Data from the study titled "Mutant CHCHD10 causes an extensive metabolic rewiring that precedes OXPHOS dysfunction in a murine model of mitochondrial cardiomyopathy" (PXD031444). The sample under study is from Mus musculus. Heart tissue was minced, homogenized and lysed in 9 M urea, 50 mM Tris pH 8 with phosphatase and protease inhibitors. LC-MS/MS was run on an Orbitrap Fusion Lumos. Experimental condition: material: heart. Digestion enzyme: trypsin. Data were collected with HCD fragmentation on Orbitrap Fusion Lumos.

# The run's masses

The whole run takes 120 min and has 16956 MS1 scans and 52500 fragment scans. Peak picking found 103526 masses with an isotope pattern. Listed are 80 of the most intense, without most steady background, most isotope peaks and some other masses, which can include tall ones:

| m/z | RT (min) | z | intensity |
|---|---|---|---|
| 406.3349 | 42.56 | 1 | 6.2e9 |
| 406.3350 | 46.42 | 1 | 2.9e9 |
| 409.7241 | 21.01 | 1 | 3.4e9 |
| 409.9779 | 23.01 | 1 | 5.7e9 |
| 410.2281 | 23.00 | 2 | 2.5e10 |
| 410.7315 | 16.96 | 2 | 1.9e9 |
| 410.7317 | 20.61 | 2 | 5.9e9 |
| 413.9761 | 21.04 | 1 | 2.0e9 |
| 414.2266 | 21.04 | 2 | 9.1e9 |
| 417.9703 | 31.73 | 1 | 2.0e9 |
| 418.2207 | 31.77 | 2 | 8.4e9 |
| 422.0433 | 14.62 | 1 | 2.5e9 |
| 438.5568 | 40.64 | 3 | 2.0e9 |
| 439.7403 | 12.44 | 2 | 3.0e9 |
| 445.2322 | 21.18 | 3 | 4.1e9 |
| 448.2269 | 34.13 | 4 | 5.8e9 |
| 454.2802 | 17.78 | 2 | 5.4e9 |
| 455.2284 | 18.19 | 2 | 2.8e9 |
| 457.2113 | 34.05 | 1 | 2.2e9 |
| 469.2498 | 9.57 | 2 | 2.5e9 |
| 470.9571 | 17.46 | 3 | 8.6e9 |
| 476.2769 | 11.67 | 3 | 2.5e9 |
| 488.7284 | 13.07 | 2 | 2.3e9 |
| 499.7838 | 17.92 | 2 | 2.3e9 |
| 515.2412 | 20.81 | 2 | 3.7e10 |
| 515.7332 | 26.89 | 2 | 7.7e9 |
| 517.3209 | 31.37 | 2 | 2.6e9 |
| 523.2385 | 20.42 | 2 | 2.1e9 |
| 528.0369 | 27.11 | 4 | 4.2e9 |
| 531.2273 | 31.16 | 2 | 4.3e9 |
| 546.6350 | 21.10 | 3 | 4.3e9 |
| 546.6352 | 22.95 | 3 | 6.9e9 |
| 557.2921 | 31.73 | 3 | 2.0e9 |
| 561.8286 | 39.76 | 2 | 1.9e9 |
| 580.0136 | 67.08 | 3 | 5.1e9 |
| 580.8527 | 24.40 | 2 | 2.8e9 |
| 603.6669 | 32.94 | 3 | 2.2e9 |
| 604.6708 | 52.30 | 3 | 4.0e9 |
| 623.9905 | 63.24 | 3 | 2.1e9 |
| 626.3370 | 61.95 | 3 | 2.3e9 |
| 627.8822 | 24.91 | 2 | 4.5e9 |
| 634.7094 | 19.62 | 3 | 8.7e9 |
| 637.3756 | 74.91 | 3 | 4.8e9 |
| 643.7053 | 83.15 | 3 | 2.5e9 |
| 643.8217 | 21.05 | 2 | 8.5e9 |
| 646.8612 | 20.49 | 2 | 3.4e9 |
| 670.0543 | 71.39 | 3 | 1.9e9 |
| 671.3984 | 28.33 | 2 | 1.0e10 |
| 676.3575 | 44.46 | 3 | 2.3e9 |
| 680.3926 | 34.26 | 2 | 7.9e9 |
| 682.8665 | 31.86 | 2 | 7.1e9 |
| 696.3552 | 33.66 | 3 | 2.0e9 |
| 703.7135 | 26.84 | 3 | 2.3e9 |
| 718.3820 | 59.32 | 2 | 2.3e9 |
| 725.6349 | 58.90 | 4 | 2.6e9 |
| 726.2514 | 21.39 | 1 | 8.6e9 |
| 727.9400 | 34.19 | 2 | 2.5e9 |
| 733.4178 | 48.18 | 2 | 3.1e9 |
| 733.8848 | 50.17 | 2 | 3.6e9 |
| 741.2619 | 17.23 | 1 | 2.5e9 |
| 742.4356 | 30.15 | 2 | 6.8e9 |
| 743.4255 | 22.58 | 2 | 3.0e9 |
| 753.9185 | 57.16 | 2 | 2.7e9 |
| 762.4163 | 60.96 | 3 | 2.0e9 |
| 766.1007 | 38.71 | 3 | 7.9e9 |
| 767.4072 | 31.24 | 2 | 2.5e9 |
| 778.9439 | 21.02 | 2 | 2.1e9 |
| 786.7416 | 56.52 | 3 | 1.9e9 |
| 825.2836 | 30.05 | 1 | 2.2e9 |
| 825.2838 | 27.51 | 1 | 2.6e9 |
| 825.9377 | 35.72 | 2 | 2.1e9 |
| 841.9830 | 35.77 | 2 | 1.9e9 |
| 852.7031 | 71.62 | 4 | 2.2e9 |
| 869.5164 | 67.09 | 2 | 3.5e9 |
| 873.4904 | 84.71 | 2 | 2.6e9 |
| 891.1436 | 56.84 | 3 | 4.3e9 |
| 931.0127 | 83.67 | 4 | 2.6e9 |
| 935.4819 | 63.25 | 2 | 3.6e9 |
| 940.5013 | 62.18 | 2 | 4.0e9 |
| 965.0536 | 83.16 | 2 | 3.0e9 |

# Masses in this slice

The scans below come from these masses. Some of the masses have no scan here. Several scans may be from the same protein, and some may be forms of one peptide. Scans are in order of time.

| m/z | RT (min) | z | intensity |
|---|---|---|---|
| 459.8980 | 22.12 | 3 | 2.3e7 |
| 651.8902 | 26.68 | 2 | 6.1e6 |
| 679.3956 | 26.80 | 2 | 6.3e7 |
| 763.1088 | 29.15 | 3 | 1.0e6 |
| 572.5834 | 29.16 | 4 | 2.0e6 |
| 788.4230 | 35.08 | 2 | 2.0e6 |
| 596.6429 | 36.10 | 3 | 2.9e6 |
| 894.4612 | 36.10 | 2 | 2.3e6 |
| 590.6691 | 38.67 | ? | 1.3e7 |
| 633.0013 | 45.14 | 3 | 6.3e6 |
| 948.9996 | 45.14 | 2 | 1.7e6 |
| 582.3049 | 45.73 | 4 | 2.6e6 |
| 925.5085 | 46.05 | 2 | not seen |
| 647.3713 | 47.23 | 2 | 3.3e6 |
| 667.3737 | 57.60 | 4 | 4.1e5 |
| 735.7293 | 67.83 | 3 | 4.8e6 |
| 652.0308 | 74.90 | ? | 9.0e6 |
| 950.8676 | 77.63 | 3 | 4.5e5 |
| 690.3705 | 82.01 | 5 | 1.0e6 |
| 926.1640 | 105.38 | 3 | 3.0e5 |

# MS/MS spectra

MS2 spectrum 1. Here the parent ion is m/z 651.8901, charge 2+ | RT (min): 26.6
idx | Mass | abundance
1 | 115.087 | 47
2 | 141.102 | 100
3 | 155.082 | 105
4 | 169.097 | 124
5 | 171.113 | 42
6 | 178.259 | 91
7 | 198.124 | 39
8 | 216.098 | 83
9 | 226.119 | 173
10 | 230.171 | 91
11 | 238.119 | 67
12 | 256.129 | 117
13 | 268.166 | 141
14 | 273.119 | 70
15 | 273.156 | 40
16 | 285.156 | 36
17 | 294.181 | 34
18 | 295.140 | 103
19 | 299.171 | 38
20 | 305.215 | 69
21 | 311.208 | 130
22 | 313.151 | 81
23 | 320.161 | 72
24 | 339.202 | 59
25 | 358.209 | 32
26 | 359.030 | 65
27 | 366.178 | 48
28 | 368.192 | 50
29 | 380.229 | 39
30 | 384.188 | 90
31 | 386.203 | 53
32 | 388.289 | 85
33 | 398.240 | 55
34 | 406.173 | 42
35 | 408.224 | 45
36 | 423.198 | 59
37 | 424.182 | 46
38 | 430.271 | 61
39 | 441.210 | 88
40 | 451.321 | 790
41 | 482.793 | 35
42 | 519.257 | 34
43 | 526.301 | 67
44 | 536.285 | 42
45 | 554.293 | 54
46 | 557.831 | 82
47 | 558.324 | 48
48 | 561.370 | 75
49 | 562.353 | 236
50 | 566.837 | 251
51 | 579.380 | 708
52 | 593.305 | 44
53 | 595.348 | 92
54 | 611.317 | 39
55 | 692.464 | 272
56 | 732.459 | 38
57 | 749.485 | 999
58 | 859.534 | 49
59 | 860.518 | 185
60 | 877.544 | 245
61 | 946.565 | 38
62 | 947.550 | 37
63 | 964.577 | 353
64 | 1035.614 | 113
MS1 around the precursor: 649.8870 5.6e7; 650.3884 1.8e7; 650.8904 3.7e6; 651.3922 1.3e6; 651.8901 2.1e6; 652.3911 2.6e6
Ranking:
1. (ac)-GNNILGLGAK(tmtpro)	0.65
2. (ac)-GNNILLGGAK(tmtpro)	0.10
Labelled peaks for the leading candidate:
* 171.113 = internal-LG
* 299.171 = internal-GLGA
* 305.215 = tag ion
* 398.240 = internal-NILG
* 423.198 = b4-H2O+
* 424.182 = b4-NH3+
* 441.210 = b4+
* 451.321 = y1+
* 526.301 = a5+
* 536.285 = b5-H2O+
* 554.293 = b5+
* 561.370 = y3-H2O+
* 562.353 = y3-NH3+
* 579.380 = y3+
* 593.305 = b6-H2O+
* 611.317 = b6+
* 692.464 = y4+
* 732.459 = y5-NH3+
* 749.485 = y5+

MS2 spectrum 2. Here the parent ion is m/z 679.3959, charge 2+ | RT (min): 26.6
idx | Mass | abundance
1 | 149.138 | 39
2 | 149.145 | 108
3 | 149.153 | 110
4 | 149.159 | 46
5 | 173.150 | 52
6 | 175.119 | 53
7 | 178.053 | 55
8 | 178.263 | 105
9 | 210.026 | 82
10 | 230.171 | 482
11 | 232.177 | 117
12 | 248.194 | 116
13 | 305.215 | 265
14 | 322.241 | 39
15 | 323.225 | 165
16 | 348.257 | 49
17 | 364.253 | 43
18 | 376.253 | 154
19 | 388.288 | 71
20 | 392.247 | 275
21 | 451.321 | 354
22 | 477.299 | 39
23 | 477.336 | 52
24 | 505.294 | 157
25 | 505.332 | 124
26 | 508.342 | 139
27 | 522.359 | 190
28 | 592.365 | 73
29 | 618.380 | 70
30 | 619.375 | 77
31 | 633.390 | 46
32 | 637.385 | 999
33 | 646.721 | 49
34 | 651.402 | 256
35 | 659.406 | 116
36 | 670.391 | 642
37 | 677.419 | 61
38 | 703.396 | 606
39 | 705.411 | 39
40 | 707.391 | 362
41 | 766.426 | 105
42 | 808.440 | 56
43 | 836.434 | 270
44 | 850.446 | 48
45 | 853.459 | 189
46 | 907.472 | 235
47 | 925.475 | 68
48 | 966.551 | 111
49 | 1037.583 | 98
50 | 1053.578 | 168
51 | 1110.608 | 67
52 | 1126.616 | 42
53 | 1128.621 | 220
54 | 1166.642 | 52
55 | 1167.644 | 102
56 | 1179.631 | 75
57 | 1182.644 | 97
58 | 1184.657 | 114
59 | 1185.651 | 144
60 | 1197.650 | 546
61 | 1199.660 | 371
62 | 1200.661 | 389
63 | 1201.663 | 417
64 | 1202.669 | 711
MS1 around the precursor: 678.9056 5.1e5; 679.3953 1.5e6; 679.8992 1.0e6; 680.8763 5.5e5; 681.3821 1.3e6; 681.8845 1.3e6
Ranking:
1. (tmtpro)-SLSDEAK(tmtpro)	0.99
Labelled peaks:
* 305.215 = tag ion
* 364.253 = a1+
* 392.247 = b1+
* 451.321 = y1+
* 477.336 = a2+
* 505.332 = b2+
* 522.359 = y2+
* 592.365 = b3+
* 633.390 = y3-H2O+
* 651.402 = y3+
* 670.391 = precursor-H2O++
* 707.391 = b4+
* 766.426 = y4+
* 808.440 = a5+
* 836.434 = b5+
* 853.459 = y5+
* 907.472 = b6+
* 966.551 = y6+

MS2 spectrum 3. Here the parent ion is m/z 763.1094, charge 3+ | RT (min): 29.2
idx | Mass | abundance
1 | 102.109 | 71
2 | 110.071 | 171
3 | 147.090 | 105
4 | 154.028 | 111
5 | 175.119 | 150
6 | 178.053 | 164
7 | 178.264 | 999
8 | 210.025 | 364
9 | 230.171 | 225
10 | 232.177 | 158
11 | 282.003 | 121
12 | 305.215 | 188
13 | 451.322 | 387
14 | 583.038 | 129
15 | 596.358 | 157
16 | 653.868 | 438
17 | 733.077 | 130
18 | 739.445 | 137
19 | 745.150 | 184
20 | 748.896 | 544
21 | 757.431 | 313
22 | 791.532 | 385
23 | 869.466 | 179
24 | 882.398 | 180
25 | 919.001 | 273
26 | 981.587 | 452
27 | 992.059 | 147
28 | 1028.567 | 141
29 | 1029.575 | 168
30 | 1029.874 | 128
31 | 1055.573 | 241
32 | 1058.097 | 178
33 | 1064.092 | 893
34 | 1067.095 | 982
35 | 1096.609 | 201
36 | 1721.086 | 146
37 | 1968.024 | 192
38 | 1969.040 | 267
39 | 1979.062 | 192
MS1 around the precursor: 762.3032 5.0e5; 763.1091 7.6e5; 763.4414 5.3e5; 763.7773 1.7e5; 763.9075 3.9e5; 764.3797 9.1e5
Ranking:
1. (tmtpro)-EK(tmtpro)DDREDQLVK(tmtpro)	0.98
Labelled peaks:
* 305.215 = tag ion
* 451.322 = y1+
* 596.358 = y7++
* 653.868 = y8++
* 748.896 = b7++
* 757.431 = precursor-NH3+++
* 791.532 = y4+
* 869.466 = b9++
* 919.001 = b10++
* 981.587 = b3+
* 1096.609 = b4+

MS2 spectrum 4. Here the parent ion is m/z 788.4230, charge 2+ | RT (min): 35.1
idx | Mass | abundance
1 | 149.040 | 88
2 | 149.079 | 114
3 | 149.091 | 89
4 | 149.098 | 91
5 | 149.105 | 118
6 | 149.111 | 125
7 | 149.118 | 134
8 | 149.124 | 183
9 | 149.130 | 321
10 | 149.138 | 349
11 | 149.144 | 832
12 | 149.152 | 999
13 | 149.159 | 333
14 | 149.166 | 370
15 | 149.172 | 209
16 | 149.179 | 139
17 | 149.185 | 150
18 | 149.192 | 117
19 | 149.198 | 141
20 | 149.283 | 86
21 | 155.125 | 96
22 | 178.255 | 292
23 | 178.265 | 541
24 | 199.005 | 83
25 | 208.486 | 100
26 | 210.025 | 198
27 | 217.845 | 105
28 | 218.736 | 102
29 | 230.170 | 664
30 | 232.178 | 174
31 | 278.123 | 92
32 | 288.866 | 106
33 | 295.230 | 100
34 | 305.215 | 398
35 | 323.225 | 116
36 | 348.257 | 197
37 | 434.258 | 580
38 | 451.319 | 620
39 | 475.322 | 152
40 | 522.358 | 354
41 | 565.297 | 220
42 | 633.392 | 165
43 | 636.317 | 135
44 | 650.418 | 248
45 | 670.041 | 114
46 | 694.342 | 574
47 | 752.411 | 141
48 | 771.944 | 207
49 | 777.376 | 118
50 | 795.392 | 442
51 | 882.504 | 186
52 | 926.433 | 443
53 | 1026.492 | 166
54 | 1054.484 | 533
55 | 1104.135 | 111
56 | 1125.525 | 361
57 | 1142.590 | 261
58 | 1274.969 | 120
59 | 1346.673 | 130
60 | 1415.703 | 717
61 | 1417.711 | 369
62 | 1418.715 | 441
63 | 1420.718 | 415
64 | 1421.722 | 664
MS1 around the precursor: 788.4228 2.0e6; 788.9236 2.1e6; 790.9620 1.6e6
Ranking:
1. (tmtpro)-EMETMQAK(tmtpro)	0.99
Labelled peaks:
* 305.215 = tag ion
* 434.258 = b1+
* 451.319 = y1+
* 522.358 = y2+
* 565.297 = b2+
* 633.392 = y3-NH3+
* 650.418 = y3+
* 694.342 = b3+
* 777.376 = b4-H2O+
* 795.392 = b4+
* 882.504 = y5+
* 926.433 = b5+
* 1026.492 = a6+
* 1054.484 = b6+
* 1125.525 = b7+
* 1142.590 = y7+

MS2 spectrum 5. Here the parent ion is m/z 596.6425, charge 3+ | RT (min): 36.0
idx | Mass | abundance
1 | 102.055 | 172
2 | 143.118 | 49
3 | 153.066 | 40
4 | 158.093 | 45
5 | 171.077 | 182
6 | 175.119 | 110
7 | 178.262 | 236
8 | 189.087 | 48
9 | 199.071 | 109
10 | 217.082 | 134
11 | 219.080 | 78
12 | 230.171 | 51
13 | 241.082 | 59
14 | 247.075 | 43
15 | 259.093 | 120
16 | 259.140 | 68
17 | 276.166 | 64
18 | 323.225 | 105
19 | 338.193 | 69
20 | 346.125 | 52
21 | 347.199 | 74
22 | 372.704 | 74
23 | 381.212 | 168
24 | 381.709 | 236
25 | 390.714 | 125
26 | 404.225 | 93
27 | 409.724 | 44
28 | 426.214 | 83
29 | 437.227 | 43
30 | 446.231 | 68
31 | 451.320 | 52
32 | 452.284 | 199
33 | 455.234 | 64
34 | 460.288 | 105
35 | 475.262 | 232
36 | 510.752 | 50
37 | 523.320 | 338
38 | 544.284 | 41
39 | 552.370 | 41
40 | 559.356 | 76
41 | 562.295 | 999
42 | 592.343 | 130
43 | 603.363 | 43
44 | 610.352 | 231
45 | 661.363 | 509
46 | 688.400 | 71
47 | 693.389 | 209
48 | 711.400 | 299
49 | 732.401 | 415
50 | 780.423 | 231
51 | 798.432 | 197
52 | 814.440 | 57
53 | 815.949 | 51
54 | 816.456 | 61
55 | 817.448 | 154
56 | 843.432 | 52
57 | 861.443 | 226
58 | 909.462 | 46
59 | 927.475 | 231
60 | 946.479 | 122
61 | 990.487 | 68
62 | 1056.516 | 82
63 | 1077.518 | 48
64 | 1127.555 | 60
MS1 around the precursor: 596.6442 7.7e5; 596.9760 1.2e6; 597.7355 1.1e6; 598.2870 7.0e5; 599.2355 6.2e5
Ranking:
1. (tmtpro)-FASTSEEAVSAQTR	0.99
Labelled peaks:
* 102.055 = Imm-E
* 158.093 = y1-NH3+
* 171.077 = internal-ST-H2O
* 175.119 = y1+
* 189.087 = internal-ST
* 199.071 = internal-SE-H2O
* 217.082 = internal-SE
* 241.082 = internal-EE-H2O
* 259.093 = internal-EE
* 259.140 = y2-NH3+
* 276.166 = y2+
* 346.125 = internal-SEE
* 404.225 = y3+
* 452.284 = b1+
* 475.262 = y4+
* 523.320 = b2+
* 544.284 = y5-H2O+
* 562.295 = y5+
* 592.343 = b3-H2O+
* 610.352 = b3+
* 661.363 = y6+
* 693.389 = b4-H2O+
* 711.400 = b4+
* 732.401 = y7+
* 780.423 = b5-H2O+
* 798.432 = b5+
* 843.432 = y8-H2O+
* 861.443 = y8+
* 909.462 = b6-H2O+
* 927.475 = b6+
* 990.487 = y9+
* 1056.516 = b7+
* 1077.518 = y10+
* 1127.555 = b8+

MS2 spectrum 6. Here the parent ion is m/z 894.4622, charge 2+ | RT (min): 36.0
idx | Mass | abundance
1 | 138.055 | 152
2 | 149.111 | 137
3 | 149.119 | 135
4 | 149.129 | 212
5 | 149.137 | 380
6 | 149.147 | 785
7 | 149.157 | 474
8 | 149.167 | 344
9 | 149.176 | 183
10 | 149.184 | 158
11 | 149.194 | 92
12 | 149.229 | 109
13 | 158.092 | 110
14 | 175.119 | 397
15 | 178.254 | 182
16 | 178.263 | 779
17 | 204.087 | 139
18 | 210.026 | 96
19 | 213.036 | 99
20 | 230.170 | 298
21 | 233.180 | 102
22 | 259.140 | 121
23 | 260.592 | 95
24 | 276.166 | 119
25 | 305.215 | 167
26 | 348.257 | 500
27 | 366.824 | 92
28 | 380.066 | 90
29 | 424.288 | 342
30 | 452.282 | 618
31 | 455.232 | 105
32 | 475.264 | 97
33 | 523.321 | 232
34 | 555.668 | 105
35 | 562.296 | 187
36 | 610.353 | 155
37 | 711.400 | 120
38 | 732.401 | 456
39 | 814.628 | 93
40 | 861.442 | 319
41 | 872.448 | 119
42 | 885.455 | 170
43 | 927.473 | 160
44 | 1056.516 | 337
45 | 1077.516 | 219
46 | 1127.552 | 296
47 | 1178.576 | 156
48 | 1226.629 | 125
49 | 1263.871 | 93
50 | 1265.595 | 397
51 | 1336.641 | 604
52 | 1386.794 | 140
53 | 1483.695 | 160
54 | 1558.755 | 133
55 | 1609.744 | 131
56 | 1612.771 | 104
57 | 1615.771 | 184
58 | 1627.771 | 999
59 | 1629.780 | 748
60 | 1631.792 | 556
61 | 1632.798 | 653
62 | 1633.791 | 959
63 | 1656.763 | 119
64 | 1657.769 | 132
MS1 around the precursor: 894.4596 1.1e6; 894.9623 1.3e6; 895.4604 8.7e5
The same neutral mass as scan 5, in a different charge state and at about the same time. Shared peaks include scan 5's b8+, y1+, y2+, y4+, y5+, y7+, y8+ and y10+.
Ranking:
1. (tmtpro)-FASTSEEAVSAQTR	0.99
Labelled peaks:
* 158.092 = y1-NH3+
* 175.119 = y1+
* 259.140 = y2-NH3+
* 276.166 = y2+
* 305.215 = tag ion
* 424.288 = a1+
* 452.282 = b1+
* 475.264 = y4+
* 523.321 = b2+
* 562.296 = y5+
* 610.353 = b3+
* 711.400 = b4+
* 732.401 = y7+
* 861.442 = y8+
* 885.455 = precursor-H2O++
* 927.473 = b6+
* 1056.516 = b7+
* 1077.516 = y10+
* 1127.552 = b8+
* 1178.576 = y11+
* 1226.629 = b9+
* 1265.595 = y12+
* 1336.641 = y13+

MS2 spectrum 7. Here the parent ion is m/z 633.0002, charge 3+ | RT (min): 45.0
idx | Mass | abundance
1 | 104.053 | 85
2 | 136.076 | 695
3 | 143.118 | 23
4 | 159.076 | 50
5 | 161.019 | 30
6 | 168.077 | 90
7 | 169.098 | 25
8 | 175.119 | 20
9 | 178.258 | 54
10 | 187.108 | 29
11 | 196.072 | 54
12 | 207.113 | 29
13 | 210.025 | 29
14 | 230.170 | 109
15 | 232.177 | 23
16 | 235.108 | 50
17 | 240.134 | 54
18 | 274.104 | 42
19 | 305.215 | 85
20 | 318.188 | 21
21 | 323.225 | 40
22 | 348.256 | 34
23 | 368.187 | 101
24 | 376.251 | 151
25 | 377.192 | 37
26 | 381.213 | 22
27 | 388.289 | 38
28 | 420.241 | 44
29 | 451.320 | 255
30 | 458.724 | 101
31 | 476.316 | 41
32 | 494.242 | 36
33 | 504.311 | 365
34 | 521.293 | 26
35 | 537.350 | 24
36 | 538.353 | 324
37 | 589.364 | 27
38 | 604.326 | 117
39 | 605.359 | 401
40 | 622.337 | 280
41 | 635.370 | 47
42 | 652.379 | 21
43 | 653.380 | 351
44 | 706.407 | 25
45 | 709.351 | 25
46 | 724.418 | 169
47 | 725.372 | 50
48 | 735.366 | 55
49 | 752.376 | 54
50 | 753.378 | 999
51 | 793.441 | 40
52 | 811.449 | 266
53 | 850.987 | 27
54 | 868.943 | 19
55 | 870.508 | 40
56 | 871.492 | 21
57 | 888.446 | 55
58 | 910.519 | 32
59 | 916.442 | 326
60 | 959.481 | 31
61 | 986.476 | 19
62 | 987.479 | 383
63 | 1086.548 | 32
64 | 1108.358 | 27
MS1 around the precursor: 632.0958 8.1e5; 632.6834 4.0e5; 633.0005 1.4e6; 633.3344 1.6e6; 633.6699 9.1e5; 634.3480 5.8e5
Ranking:
1. (tmtpro)-DTTMYAVSADSK(tmtpro)	0.99
Labelled peaks:
* 104.053 = Imm-M
* 136.076 = Imm-Y
* 159.076 = internal-SA
* 169.098 = internal-VS-H2O
* 187.108 = internal-VS
* 207.113 = internal-YA-CO
* 235.108 = internal-YA
* 274.104 = internal-SAD
* 305.215 = tag ion
* 318.188 = y3-H2O++
* 420.241 = b1+
* 451.320 = y1+
* 521.293 = b2+
* 538.353 = y2+
* 604.326 = b3-H2O+
* 622.337 = b3+
* 635.370 = y3-H2O+
* 653.380 = y3+
* 706.407 = y4-H2O+
* 724.418 = y4+
* 735.366 = b4-H2O+
* 753.378 = b4+
* 793.441 = y5-H2O+
* 811.449 = y5+
* 888.446 = a5+
* 910.519 = y6+
* 916.442 = b5+
* 959.481 = a6+
* 987.479 = b6+
* 1086.548 = b7+

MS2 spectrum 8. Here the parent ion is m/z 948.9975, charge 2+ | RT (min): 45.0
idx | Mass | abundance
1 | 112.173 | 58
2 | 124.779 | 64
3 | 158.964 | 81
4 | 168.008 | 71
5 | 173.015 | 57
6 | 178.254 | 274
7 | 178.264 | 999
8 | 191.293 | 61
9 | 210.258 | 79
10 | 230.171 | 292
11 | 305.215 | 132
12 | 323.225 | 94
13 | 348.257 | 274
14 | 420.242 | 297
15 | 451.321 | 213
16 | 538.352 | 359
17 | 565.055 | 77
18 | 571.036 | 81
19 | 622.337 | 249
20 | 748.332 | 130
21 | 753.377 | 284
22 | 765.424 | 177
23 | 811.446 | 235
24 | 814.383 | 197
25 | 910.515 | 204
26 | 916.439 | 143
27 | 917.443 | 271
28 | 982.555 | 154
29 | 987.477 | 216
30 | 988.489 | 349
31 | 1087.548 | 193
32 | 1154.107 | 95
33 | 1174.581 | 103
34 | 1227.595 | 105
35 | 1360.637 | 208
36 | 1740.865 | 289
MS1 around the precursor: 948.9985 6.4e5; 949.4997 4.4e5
The same neutral mass as scan 7, at another charge and at about the same time. The peaks in common include scan 7's b3+, b4+, b5+, b6+, y1+, y2+, y5+ and y6+.
Ranking:
1. (tmtpro)-DTTMYAVSADSK(tmtpro)	0.99
Labelled peaks:
* 305.215 = tag ion
* 420.242 = b1+
* 451.321 = y1+
* 538.352 = y2+
* 622.337 = b3+
* 753.377 = b4+
* 811.446 = y5+
* 910.515 = y6+
* 916.439 = b5+
* 987.477 = b6+

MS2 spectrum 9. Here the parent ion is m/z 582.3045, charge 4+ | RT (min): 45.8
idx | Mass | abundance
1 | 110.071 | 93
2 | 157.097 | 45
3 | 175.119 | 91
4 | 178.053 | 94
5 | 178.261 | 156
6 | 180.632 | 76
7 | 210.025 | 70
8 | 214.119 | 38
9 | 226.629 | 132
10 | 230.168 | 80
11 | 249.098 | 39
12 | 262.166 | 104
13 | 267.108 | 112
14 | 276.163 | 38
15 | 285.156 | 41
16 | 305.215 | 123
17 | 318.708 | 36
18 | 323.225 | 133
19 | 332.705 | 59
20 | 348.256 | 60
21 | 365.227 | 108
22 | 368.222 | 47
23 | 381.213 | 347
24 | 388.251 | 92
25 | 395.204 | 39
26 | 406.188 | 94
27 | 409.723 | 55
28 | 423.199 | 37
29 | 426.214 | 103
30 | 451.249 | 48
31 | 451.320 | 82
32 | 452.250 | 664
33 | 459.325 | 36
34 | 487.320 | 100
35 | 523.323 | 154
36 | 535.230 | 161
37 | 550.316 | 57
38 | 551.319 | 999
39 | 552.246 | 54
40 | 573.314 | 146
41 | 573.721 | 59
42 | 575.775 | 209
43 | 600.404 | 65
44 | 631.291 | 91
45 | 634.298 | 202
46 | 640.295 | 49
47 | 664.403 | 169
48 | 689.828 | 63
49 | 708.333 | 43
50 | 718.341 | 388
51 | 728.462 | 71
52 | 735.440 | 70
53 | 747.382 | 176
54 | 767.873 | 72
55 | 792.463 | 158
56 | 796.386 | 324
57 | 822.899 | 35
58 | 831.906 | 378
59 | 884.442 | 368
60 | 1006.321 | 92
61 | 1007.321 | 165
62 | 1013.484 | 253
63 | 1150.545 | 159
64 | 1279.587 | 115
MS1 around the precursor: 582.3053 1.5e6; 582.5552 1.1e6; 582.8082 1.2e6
Ranking:
1. (tmtpro)-M(ox)VLAGVGVEHEHLVEC(cam)AR	0.99
Labelled peaks:
* 110.071 = Imm-H
* 157.097 = internal-GV
* 175.119 = y1+
* 214.119 = internal-GVG
* 249.098 = internal-EH-H2O
* 267.108 = internal-EH
* 285.156 = internal-AGVG
* 305.215 = tag ion
* 406.188 = y3+
* 423.199 = internal-GVEH
* 452.250 = b1+
* 487.320 = b2-CH4SO+
* 523.323 = a2+
* 535.230 = y4+
* 551.319 = b2+
* 575.775 = y9++
* 600.404 = b3-CH4SO+
* 631.291 = y10-H2O++
* 634.298 = y5+
* 640.295 = y10++
* 664.403 = b3+
* 689.828 = y11++
* 718.341 = y12++
* 728.462 = b5-CH4SO+
* 735.440 = b4+
* 747.382 = y6+
* 767.873 = y13++
* 792.463 = b5+
* 796.386 = y14++
* 822.899 = y15-H2O++
* 831.906 = y15++
* 884.442 = y7+
* 1013.484 = y8+
* 1150.545 = y9+
* 1279.587 = y10+

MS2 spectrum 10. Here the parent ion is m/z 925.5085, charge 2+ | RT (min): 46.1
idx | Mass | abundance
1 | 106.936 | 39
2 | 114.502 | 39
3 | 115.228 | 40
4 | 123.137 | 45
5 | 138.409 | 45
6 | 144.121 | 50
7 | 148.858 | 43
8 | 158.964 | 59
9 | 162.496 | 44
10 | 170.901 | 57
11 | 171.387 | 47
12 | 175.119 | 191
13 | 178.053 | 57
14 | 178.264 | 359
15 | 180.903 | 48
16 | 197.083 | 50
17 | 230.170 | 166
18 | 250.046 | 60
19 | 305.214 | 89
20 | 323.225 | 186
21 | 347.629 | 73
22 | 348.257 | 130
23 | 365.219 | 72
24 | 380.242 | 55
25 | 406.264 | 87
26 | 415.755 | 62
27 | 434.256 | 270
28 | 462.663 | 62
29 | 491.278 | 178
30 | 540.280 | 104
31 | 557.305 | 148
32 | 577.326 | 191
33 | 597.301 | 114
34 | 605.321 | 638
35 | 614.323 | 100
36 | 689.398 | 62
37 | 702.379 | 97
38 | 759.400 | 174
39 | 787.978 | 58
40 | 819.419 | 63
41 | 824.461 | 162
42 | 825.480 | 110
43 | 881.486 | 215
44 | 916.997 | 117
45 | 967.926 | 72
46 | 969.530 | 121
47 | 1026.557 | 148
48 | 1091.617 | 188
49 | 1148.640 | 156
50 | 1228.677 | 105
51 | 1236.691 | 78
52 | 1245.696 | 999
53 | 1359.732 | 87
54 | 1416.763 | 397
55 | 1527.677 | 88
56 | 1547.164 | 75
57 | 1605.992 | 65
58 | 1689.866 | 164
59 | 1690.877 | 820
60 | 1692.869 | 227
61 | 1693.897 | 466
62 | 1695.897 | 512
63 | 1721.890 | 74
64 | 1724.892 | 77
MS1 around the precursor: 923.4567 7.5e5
Ranking:
1. (tmtpro)-EGNPGPLGPIGP(ox)P(ox)GVR	0.70
Labelled peaks:
* 175.119 = y1+
* 305.214 = tag ion
* 365.219 = internal-PGPL
* 406.264 = a1+
* 434.256 = b1+
* 491.278 = b2+
* 540.280 = y5-NH3+
* 557.305 = y5+
* 577.326 = a3+
* 597.301 = y6-NH3+
* 605.321 = b3+
* 614.323 = y6+
* 702.379 = b4+
* 759.400 = b5+
* 824.461 = y8+
* 881.486 = y9+
* 916.997 = precursor-NH3++
* 969.530 = b7+
* 1026.557 = b8+
* 1091.617 = y11+
* 1148.640 = y12+
* 1228.677 = y13-NH3+
* 1236.691 = b10+
* 1245.696 = y13+
* 1359.732 = y14+
* 1416.763 = y15+

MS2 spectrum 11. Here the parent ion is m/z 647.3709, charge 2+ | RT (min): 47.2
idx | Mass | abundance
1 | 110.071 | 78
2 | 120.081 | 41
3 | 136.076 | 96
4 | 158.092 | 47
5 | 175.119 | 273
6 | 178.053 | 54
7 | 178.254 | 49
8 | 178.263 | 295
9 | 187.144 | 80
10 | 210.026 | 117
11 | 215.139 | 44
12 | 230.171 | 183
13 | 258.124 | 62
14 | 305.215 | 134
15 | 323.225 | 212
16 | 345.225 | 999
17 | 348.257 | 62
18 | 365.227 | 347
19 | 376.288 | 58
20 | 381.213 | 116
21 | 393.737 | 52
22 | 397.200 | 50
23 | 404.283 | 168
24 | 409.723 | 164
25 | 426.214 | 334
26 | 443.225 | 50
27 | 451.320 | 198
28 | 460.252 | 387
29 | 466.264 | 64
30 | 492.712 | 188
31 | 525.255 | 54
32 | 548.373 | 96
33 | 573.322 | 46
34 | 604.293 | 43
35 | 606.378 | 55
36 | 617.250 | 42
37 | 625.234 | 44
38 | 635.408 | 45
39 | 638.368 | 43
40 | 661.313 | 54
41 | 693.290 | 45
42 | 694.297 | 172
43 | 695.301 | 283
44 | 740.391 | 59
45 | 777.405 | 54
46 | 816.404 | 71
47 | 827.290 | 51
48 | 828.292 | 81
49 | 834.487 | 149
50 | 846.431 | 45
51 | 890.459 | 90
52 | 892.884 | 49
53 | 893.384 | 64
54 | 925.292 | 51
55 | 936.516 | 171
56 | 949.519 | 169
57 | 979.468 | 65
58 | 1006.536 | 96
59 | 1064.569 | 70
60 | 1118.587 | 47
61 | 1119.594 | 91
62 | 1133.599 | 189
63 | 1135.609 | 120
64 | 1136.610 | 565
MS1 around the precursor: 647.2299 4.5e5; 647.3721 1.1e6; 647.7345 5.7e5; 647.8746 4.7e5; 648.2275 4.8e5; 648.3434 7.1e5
Ranking:
1. (tmtpro)-VTTLDN(deam)GLR	0.99
Labelled peaks:
* 158.092 = y1-NH3+
* 175.119 = y1+
* 305.215 = tag ion
* 345.225 = y3+
* 376.288 = a1+
* 404.283 = b1+
* 443.225 = y4-NH3+
* 460.252 = y4+
* 606.378 = b3+
* 638.368 = precursor-H2O++
* 834.487 = b5+
* 890.459 = y8+
* 949.519 = b6+
* 1006.536 = b7+

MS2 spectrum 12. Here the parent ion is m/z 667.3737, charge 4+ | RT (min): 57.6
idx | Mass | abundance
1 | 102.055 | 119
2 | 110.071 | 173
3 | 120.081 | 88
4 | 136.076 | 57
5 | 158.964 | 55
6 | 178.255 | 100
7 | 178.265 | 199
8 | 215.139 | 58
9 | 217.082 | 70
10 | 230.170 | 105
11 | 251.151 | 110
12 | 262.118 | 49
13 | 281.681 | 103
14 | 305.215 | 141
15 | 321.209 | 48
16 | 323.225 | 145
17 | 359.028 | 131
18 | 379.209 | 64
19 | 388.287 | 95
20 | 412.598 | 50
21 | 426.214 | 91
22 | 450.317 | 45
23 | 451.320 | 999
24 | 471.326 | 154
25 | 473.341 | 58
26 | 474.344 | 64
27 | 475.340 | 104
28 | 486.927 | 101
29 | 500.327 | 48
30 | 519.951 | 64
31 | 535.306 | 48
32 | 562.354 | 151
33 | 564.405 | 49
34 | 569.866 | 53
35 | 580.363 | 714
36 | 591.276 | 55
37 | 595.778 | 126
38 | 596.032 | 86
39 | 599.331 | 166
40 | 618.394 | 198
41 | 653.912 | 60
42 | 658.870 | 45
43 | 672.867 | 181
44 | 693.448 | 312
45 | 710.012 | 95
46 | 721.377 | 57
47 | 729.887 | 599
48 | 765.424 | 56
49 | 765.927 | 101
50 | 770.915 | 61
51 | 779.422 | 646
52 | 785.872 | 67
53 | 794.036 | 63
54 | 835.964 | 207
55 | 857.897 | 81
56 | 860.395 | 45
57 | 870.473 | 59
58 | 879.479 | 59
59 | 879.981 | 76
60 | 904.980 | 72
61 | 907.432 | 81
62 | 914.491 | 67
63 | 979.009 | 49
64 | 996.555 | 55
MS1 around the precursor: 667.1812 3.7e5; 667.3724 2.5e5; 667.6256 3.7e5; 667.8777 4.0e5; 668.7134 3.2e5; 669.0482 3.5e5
Ranking:
1. LHQK(tmtpro)EEQFNVLSSELEK(tmtpro)	0.99
Labelled peaks:
* 102.055 = Imm-E
* 110.071 = Imm-H
* 120.081 = Imm-F
* 217.082 = internal-SE
* 251.151 = b2+
* 262.118 = internal-FN
* 281.681 = y2-H2O++
* 305.215 = tag ion
* 379.209 = b3+
* 451.320 = y1+
* 486.927 = b9+++
* 519.951 = b10+++
* 535.306 = b6++
* 562.354 = y2-H2O+
* 580.363 = y2+
* 599.331 = b7++
* 672.867 = b8++
* 693.448 = y3+
* 721.377 = b9-NH3++
* 729.887 = b9++
* 770.915 = b10-NH3++
* 779.422 = b10++
* 835.964 = b11++
* 870.473 = b12-H2O++
* 879.479 = b12++
* 879.981 = b12++ M+1
* 914.491 = b13-NH3++
* 979.009 = b14-NH3++
* 996.555 = y6+

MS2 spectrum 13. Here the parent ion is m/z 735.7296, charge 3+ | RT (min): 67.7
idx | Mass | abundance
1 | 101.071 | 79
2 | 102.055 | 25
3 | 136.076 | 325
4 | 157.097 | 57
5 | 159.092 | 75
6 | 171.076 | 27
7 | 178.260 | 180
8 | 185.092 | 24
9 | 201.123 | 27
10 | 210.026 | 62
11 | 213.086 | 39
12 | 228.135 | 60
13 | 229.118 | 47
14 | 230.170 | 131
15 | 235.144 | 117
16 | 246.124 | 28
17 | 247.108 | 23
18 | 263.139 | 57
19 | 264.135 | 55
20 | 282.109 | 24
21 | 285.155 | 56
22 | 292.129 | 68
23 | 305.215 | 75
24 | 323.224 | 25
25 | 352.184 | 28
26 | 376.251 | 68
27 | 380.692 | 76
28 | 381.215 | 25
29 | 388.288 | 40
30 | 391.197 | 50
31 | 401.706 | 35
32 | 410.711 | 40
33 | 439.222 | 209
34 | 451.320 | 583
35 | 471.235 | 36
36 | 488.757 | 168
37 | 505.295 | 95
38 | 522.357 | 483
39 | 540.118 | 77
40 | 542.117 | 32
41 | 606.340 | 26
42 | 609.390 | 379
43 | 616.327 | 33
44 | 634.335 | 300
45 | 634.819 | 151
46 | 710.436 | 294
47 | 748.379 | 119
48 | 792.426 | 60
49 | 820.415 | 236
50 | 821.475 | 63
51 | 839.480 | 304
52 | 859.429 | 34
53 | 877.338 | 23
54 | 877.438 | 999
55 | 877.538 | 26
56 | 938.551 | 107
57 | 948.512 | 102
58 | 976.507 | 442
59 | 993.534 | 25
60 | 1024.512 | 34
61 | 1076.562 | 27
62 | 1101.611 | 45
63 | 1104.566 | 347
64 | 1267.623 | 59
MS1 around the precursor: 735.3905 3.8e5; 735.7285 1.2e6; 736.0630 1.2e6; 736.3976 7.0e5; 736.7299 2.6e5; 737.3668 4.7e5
Ranking:
1. (tmtpro)-AEEWGVQYVETSAK(tmtpro)	0.99
Labelled peaks:
* 101.071 = Imm-Q
* 102.055 = Imm-E
* 136.076 = Imm-Y
* 157.097 = internal-GV
* 159.092 = Imm-W
* 201.123 = internal-VE-CO
* 228.135 = internal-VQ
* 229.118 = internal-VE
* 235.144 = internal-YV-CO
* 263.139 = internal-YV
* 264.135 = internal-QY-CO
* 285.155 = internal-GVQ
* 292.129 = internal-QY
* 305.215 = tag ion
* 376.251 = b1+
* 391.197 = internal-VQY
* 451.320 = y1+
* 471.235 = internal-WGVQ
* 505.295 = b2+
* 522.357 = y2+
* 606.340 = a3+
* 609.390 = y3+
* 616.327 = b3-H2O+
* 634.335 = b3+
* 710.436 = y4+
* 792.426 = a4+
* 820.415 = b4+
* 821.475 = y5-H2O+
* 839.480 = y5+
* 859.429 = b5-H2O+
* 877.438 = b5+
* 938.551 = y6+
* 948.512 = a6+
* 976.507 = b6+
* 1101.611 = y7+
* 1104.566 = b7+
* 1267.623 = b8+

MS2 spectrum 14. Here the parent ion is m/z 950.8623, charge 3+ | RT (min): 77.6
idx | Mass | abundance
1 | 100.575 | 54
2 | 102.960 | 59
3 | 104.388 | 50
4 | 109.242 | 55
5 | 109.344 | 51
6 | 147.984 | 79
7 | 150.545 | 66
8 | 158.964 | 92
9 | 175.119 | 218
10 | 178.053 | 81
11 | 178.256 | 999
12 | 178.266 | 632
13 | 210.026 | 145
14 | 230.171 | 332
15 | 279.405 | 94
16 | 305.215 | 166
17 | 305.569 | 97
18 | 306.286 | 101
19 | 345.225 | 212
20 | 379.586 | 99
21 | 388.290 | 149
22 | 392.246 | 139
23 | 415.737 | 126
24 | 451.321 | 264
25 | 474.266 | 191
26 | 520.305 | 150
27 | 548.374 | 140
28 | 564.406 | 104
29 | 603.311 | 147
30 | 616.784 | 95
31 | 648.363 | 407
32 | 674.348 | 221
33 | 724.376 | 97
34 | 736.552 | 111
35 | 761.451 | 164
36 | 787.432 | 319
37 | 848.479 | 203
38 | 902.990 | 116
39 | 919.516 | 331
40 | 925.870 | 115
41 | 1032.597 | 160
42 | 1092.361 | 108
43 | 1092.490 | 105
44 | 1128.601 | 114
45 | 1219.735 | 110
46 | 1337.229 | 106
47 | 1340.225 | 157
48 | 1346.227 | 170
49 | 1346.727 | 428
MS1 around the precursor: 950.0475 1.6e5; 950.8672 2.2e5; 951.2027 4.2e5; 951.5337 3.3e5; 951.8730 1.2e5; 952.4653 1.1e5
Ranking:
1. (tmtpro)-SQQLSALQEENVK(tmtpro)LAEELGR	0.90
Labelled peaks:
* 175.119 = y1+
* 305.215 = tag ion
* 345.225 = y3+
* 392.246 = b1+
* 474.266 = y4+
* 520.305 = b2+
* 603.311 = y5+
* 648.363 = b3+
* 674.348 = y6+
* 761.451 = b4+
* 787.432 = y7+
* 848.479 = b5+
* 919.516 = b6+
* 1032.597 = b7+
* 1219.735 = y8+

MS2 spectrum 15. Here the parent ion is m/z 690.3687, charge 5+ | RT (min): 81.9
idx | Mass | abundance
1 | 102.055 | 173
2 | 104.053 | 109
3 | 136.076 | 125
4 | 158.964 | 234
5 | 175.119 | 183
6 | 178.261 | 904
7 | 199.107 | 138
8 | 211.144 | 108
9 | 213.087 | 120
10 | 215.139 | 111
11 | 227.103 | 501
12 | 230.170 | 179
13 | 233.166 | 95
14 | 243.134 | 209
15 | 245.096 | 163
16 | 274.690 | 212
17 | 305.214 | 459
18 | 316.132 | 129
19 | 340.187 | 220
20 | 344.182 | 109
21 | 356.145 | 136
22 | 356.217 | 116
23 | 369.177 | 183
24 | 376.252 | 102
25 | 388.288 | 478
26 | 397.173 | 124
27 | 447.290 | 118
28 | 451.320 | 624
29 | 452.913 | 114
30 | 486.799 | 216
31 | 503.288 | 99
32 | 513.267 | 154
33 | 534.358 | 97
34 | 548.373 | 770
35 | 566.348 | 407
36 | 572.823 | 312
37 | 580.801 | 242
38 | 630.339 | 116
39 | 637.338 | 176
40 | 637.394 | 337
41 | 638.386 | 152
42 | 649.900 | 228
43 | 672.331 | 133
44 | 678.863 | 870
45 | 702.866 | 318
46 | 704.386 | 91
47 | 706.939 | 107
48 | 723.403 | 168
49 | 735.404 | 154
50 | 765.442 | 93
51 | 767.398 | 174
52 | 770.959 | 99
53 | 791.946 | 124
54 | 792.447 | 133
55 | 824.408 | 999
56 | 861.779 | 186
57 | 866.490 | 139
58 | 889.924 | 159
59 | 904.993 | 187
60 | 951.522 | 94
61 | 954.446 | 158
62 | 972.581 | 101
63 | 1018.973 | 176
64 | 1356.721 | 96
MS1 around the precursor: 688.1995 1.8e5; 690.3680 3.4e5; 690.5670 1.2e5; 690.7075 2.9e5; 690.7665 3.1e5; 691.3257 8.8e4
Ranking:
1. (tmtpro)-AAQEANRDLMQDMEELK(tmtpro)TQADK(tmtpro)	0.99
Labelled peaks:
* 102.055 = Imm-E
* 104.053 = Imm-M
* 305.214 = tag ion
* 376.252 = b1+
* 447.290 = b2+
* 451.320 = y1+
* 566.348 = y2+
* 580.801 = b8++
* 637.338 = b9++
* 637.394 = y3+
* 649.900 = y6++
* 702.866 = b10++
* 704.386 = b4+
* 765.442 = y4+
* 770.959 = y8++
* 824.408 = b12++
* 866.490 = y5+
* 889.924 = b13++
* 954.446 = b14++
* 1018.973 = b15++

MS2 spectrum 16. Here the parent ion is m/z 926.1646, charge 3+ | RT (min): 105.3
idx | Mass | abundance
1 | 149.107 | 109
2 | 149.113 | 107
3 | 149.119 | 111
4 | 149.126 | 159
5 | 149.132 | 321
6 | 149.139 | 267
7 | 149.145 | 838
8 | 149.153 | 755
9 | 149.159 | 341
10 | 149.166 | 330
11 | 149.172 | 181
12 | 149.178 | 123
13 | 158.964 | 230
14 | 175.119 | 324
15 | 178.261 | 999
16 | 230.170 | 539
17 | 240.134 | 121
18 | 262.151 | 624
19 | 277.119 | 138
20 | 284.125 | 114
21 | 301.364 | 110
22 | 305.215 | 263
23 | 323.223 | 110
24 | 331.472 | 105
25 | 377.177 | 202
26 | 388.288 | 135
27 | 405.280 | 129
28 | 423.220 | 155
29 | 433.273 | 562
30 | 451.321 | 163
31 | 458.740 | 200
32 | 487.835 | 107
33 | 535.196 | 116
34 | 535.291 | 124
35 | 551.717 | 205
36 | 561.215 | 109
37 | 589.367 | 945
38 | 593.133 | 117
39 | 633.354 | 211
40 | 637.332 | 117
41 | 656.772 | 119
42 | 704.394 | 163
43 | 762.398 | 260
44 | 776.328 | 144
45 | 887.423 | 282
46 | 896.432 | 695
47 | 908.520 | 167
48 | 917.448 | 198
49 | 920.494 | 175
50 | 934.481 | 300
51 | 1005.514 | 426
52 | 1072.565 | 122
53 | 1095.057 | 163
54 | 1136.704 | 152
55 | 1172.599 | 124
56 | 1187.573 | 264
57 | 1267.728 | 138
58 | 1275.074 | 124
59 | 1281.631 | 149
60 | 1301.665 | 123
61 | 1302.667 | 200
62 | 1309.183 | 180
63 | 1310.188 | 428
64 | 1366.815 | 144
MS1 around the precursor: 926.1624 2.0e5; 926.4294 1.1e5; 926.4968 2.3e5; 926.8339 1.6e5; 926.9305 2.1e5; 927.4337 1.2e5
Ranking:
1. (tmtpro)-QAEETAAFEEVMK(tmtpro)DLSLTR	0.99
Labelled peaks:
* 175.119 = y1+
* 305.215 = tag ion
* 405.280 = a1+
* 433.273 = b1+
* 589.367 = y5+
* 633.354 = b3+
* 704.394 = y6+
* 762.398 = b4+
* 917.448 = b6-NH3+
* 920.494 = precursor-NH3+++
* 934.481 = b6+
* 1005.514 = b7+
* 1072.565 = y16++
* 1136.704 = y7+
* 1172.599 = y18++
* 1267.728 = y8+
* 1281.631 = b9+
* 1366.815 = y9+

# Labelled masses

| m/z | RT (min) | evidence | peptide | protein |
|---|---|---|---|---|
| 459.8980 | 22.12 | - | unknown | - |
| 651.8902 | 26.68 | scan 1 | (ac)-GNNILGLGAK(tmtpro) (uncertain) | - |
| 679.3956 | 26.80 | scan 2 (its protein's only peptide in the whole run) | (tmtpro)-SLSDEAK(tmtpro) | Mcee (rests on one peptide) |
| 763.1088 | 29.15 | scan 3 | (tmtpro)-EK(tmtpro)DDREDQLVK(tmtpro) | Clip1 |
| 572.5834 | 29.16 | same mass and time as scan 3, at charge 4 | (tmtpro)-EK(tmtpro)DDREDQLVK(tmtpro) | Clip1 |
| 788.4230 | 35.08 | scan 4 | (tmtpro)-EMETMQAK(tmtpro) | Clip1 |
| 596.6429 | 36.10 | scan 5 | (tmtpro)-FASTSEEAVSAQTR | Clip1 |
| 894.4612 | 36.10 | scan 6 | (tmtpro)-FASTSEEAVSAQTR | Clip1 |
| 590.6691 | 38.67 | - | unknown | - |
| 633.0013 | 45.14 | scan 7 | (tmtpro)-DTTMYAVSADSK(tmtpro) | Pmpca |
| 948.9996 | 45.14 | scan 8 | (tmtpro)-DTTMYAVSADSK(tmtpro) | Pmpca |
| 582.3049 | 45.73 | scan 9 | (tmtpro)-M(ox)VLAGVGVEHEHLVEC(cam)AR | Pmpca |
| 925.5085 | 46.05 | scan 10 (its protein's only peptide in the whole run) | (tmtpro)-EGNPGPLGPIGP(ox)P(ox)GVR (uncertain) | Col5a2, if the peptide is right (rests on one peptide) |
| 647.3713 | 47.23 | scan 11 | (tmtpro)-VTTLDN(deam)GLR | Pmpca |
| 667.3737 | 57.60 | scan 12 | LHQK(tmtpro)EEQFNVLSSELEK(tmtpro) | Clip1 |
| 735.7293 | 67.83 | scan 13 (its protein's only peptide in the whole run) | (tmtpro)-AEEWGVQYVETSAK(tmtpro) | Ralb (rests on one peptide) |
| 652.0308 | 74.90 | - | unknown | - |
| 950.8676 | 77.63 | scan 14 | (tmtpro)-SQQLSALQEENVK(tmtpro)LAEELGR | Clip1 |
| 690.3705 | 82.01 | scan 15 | (tmtpro)-AAQEANRDLMQDMEELK(tmtpro)TQADK(tmtpro) | Clip1 |
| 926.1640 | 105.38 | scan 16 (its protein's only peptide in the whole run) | (tmtpro)-QAEETAAFEEVMK(tmtpro)DLSLTR | Crtc1 (rests on one peptide) |

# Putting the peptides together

- Scans 3, 4, 5, 6, 12, 14 and 15: 6 peptides of CAP-Gly domain-containing linker protein 1 (Clip1, Q922J3). These scans cover residues 644-651, 813-826, 834-850, 864-874, 1013-1034 and 1122-1141 of its 1391 residues.
- Scans 7, 8, 9 and 11: 3 peptides of Mitochondrial-processing peptidase subunit alpha (Pmpca, Q9DC61). These scans cover residues 68-76, 146-157 and 250-267 of its 524 residues.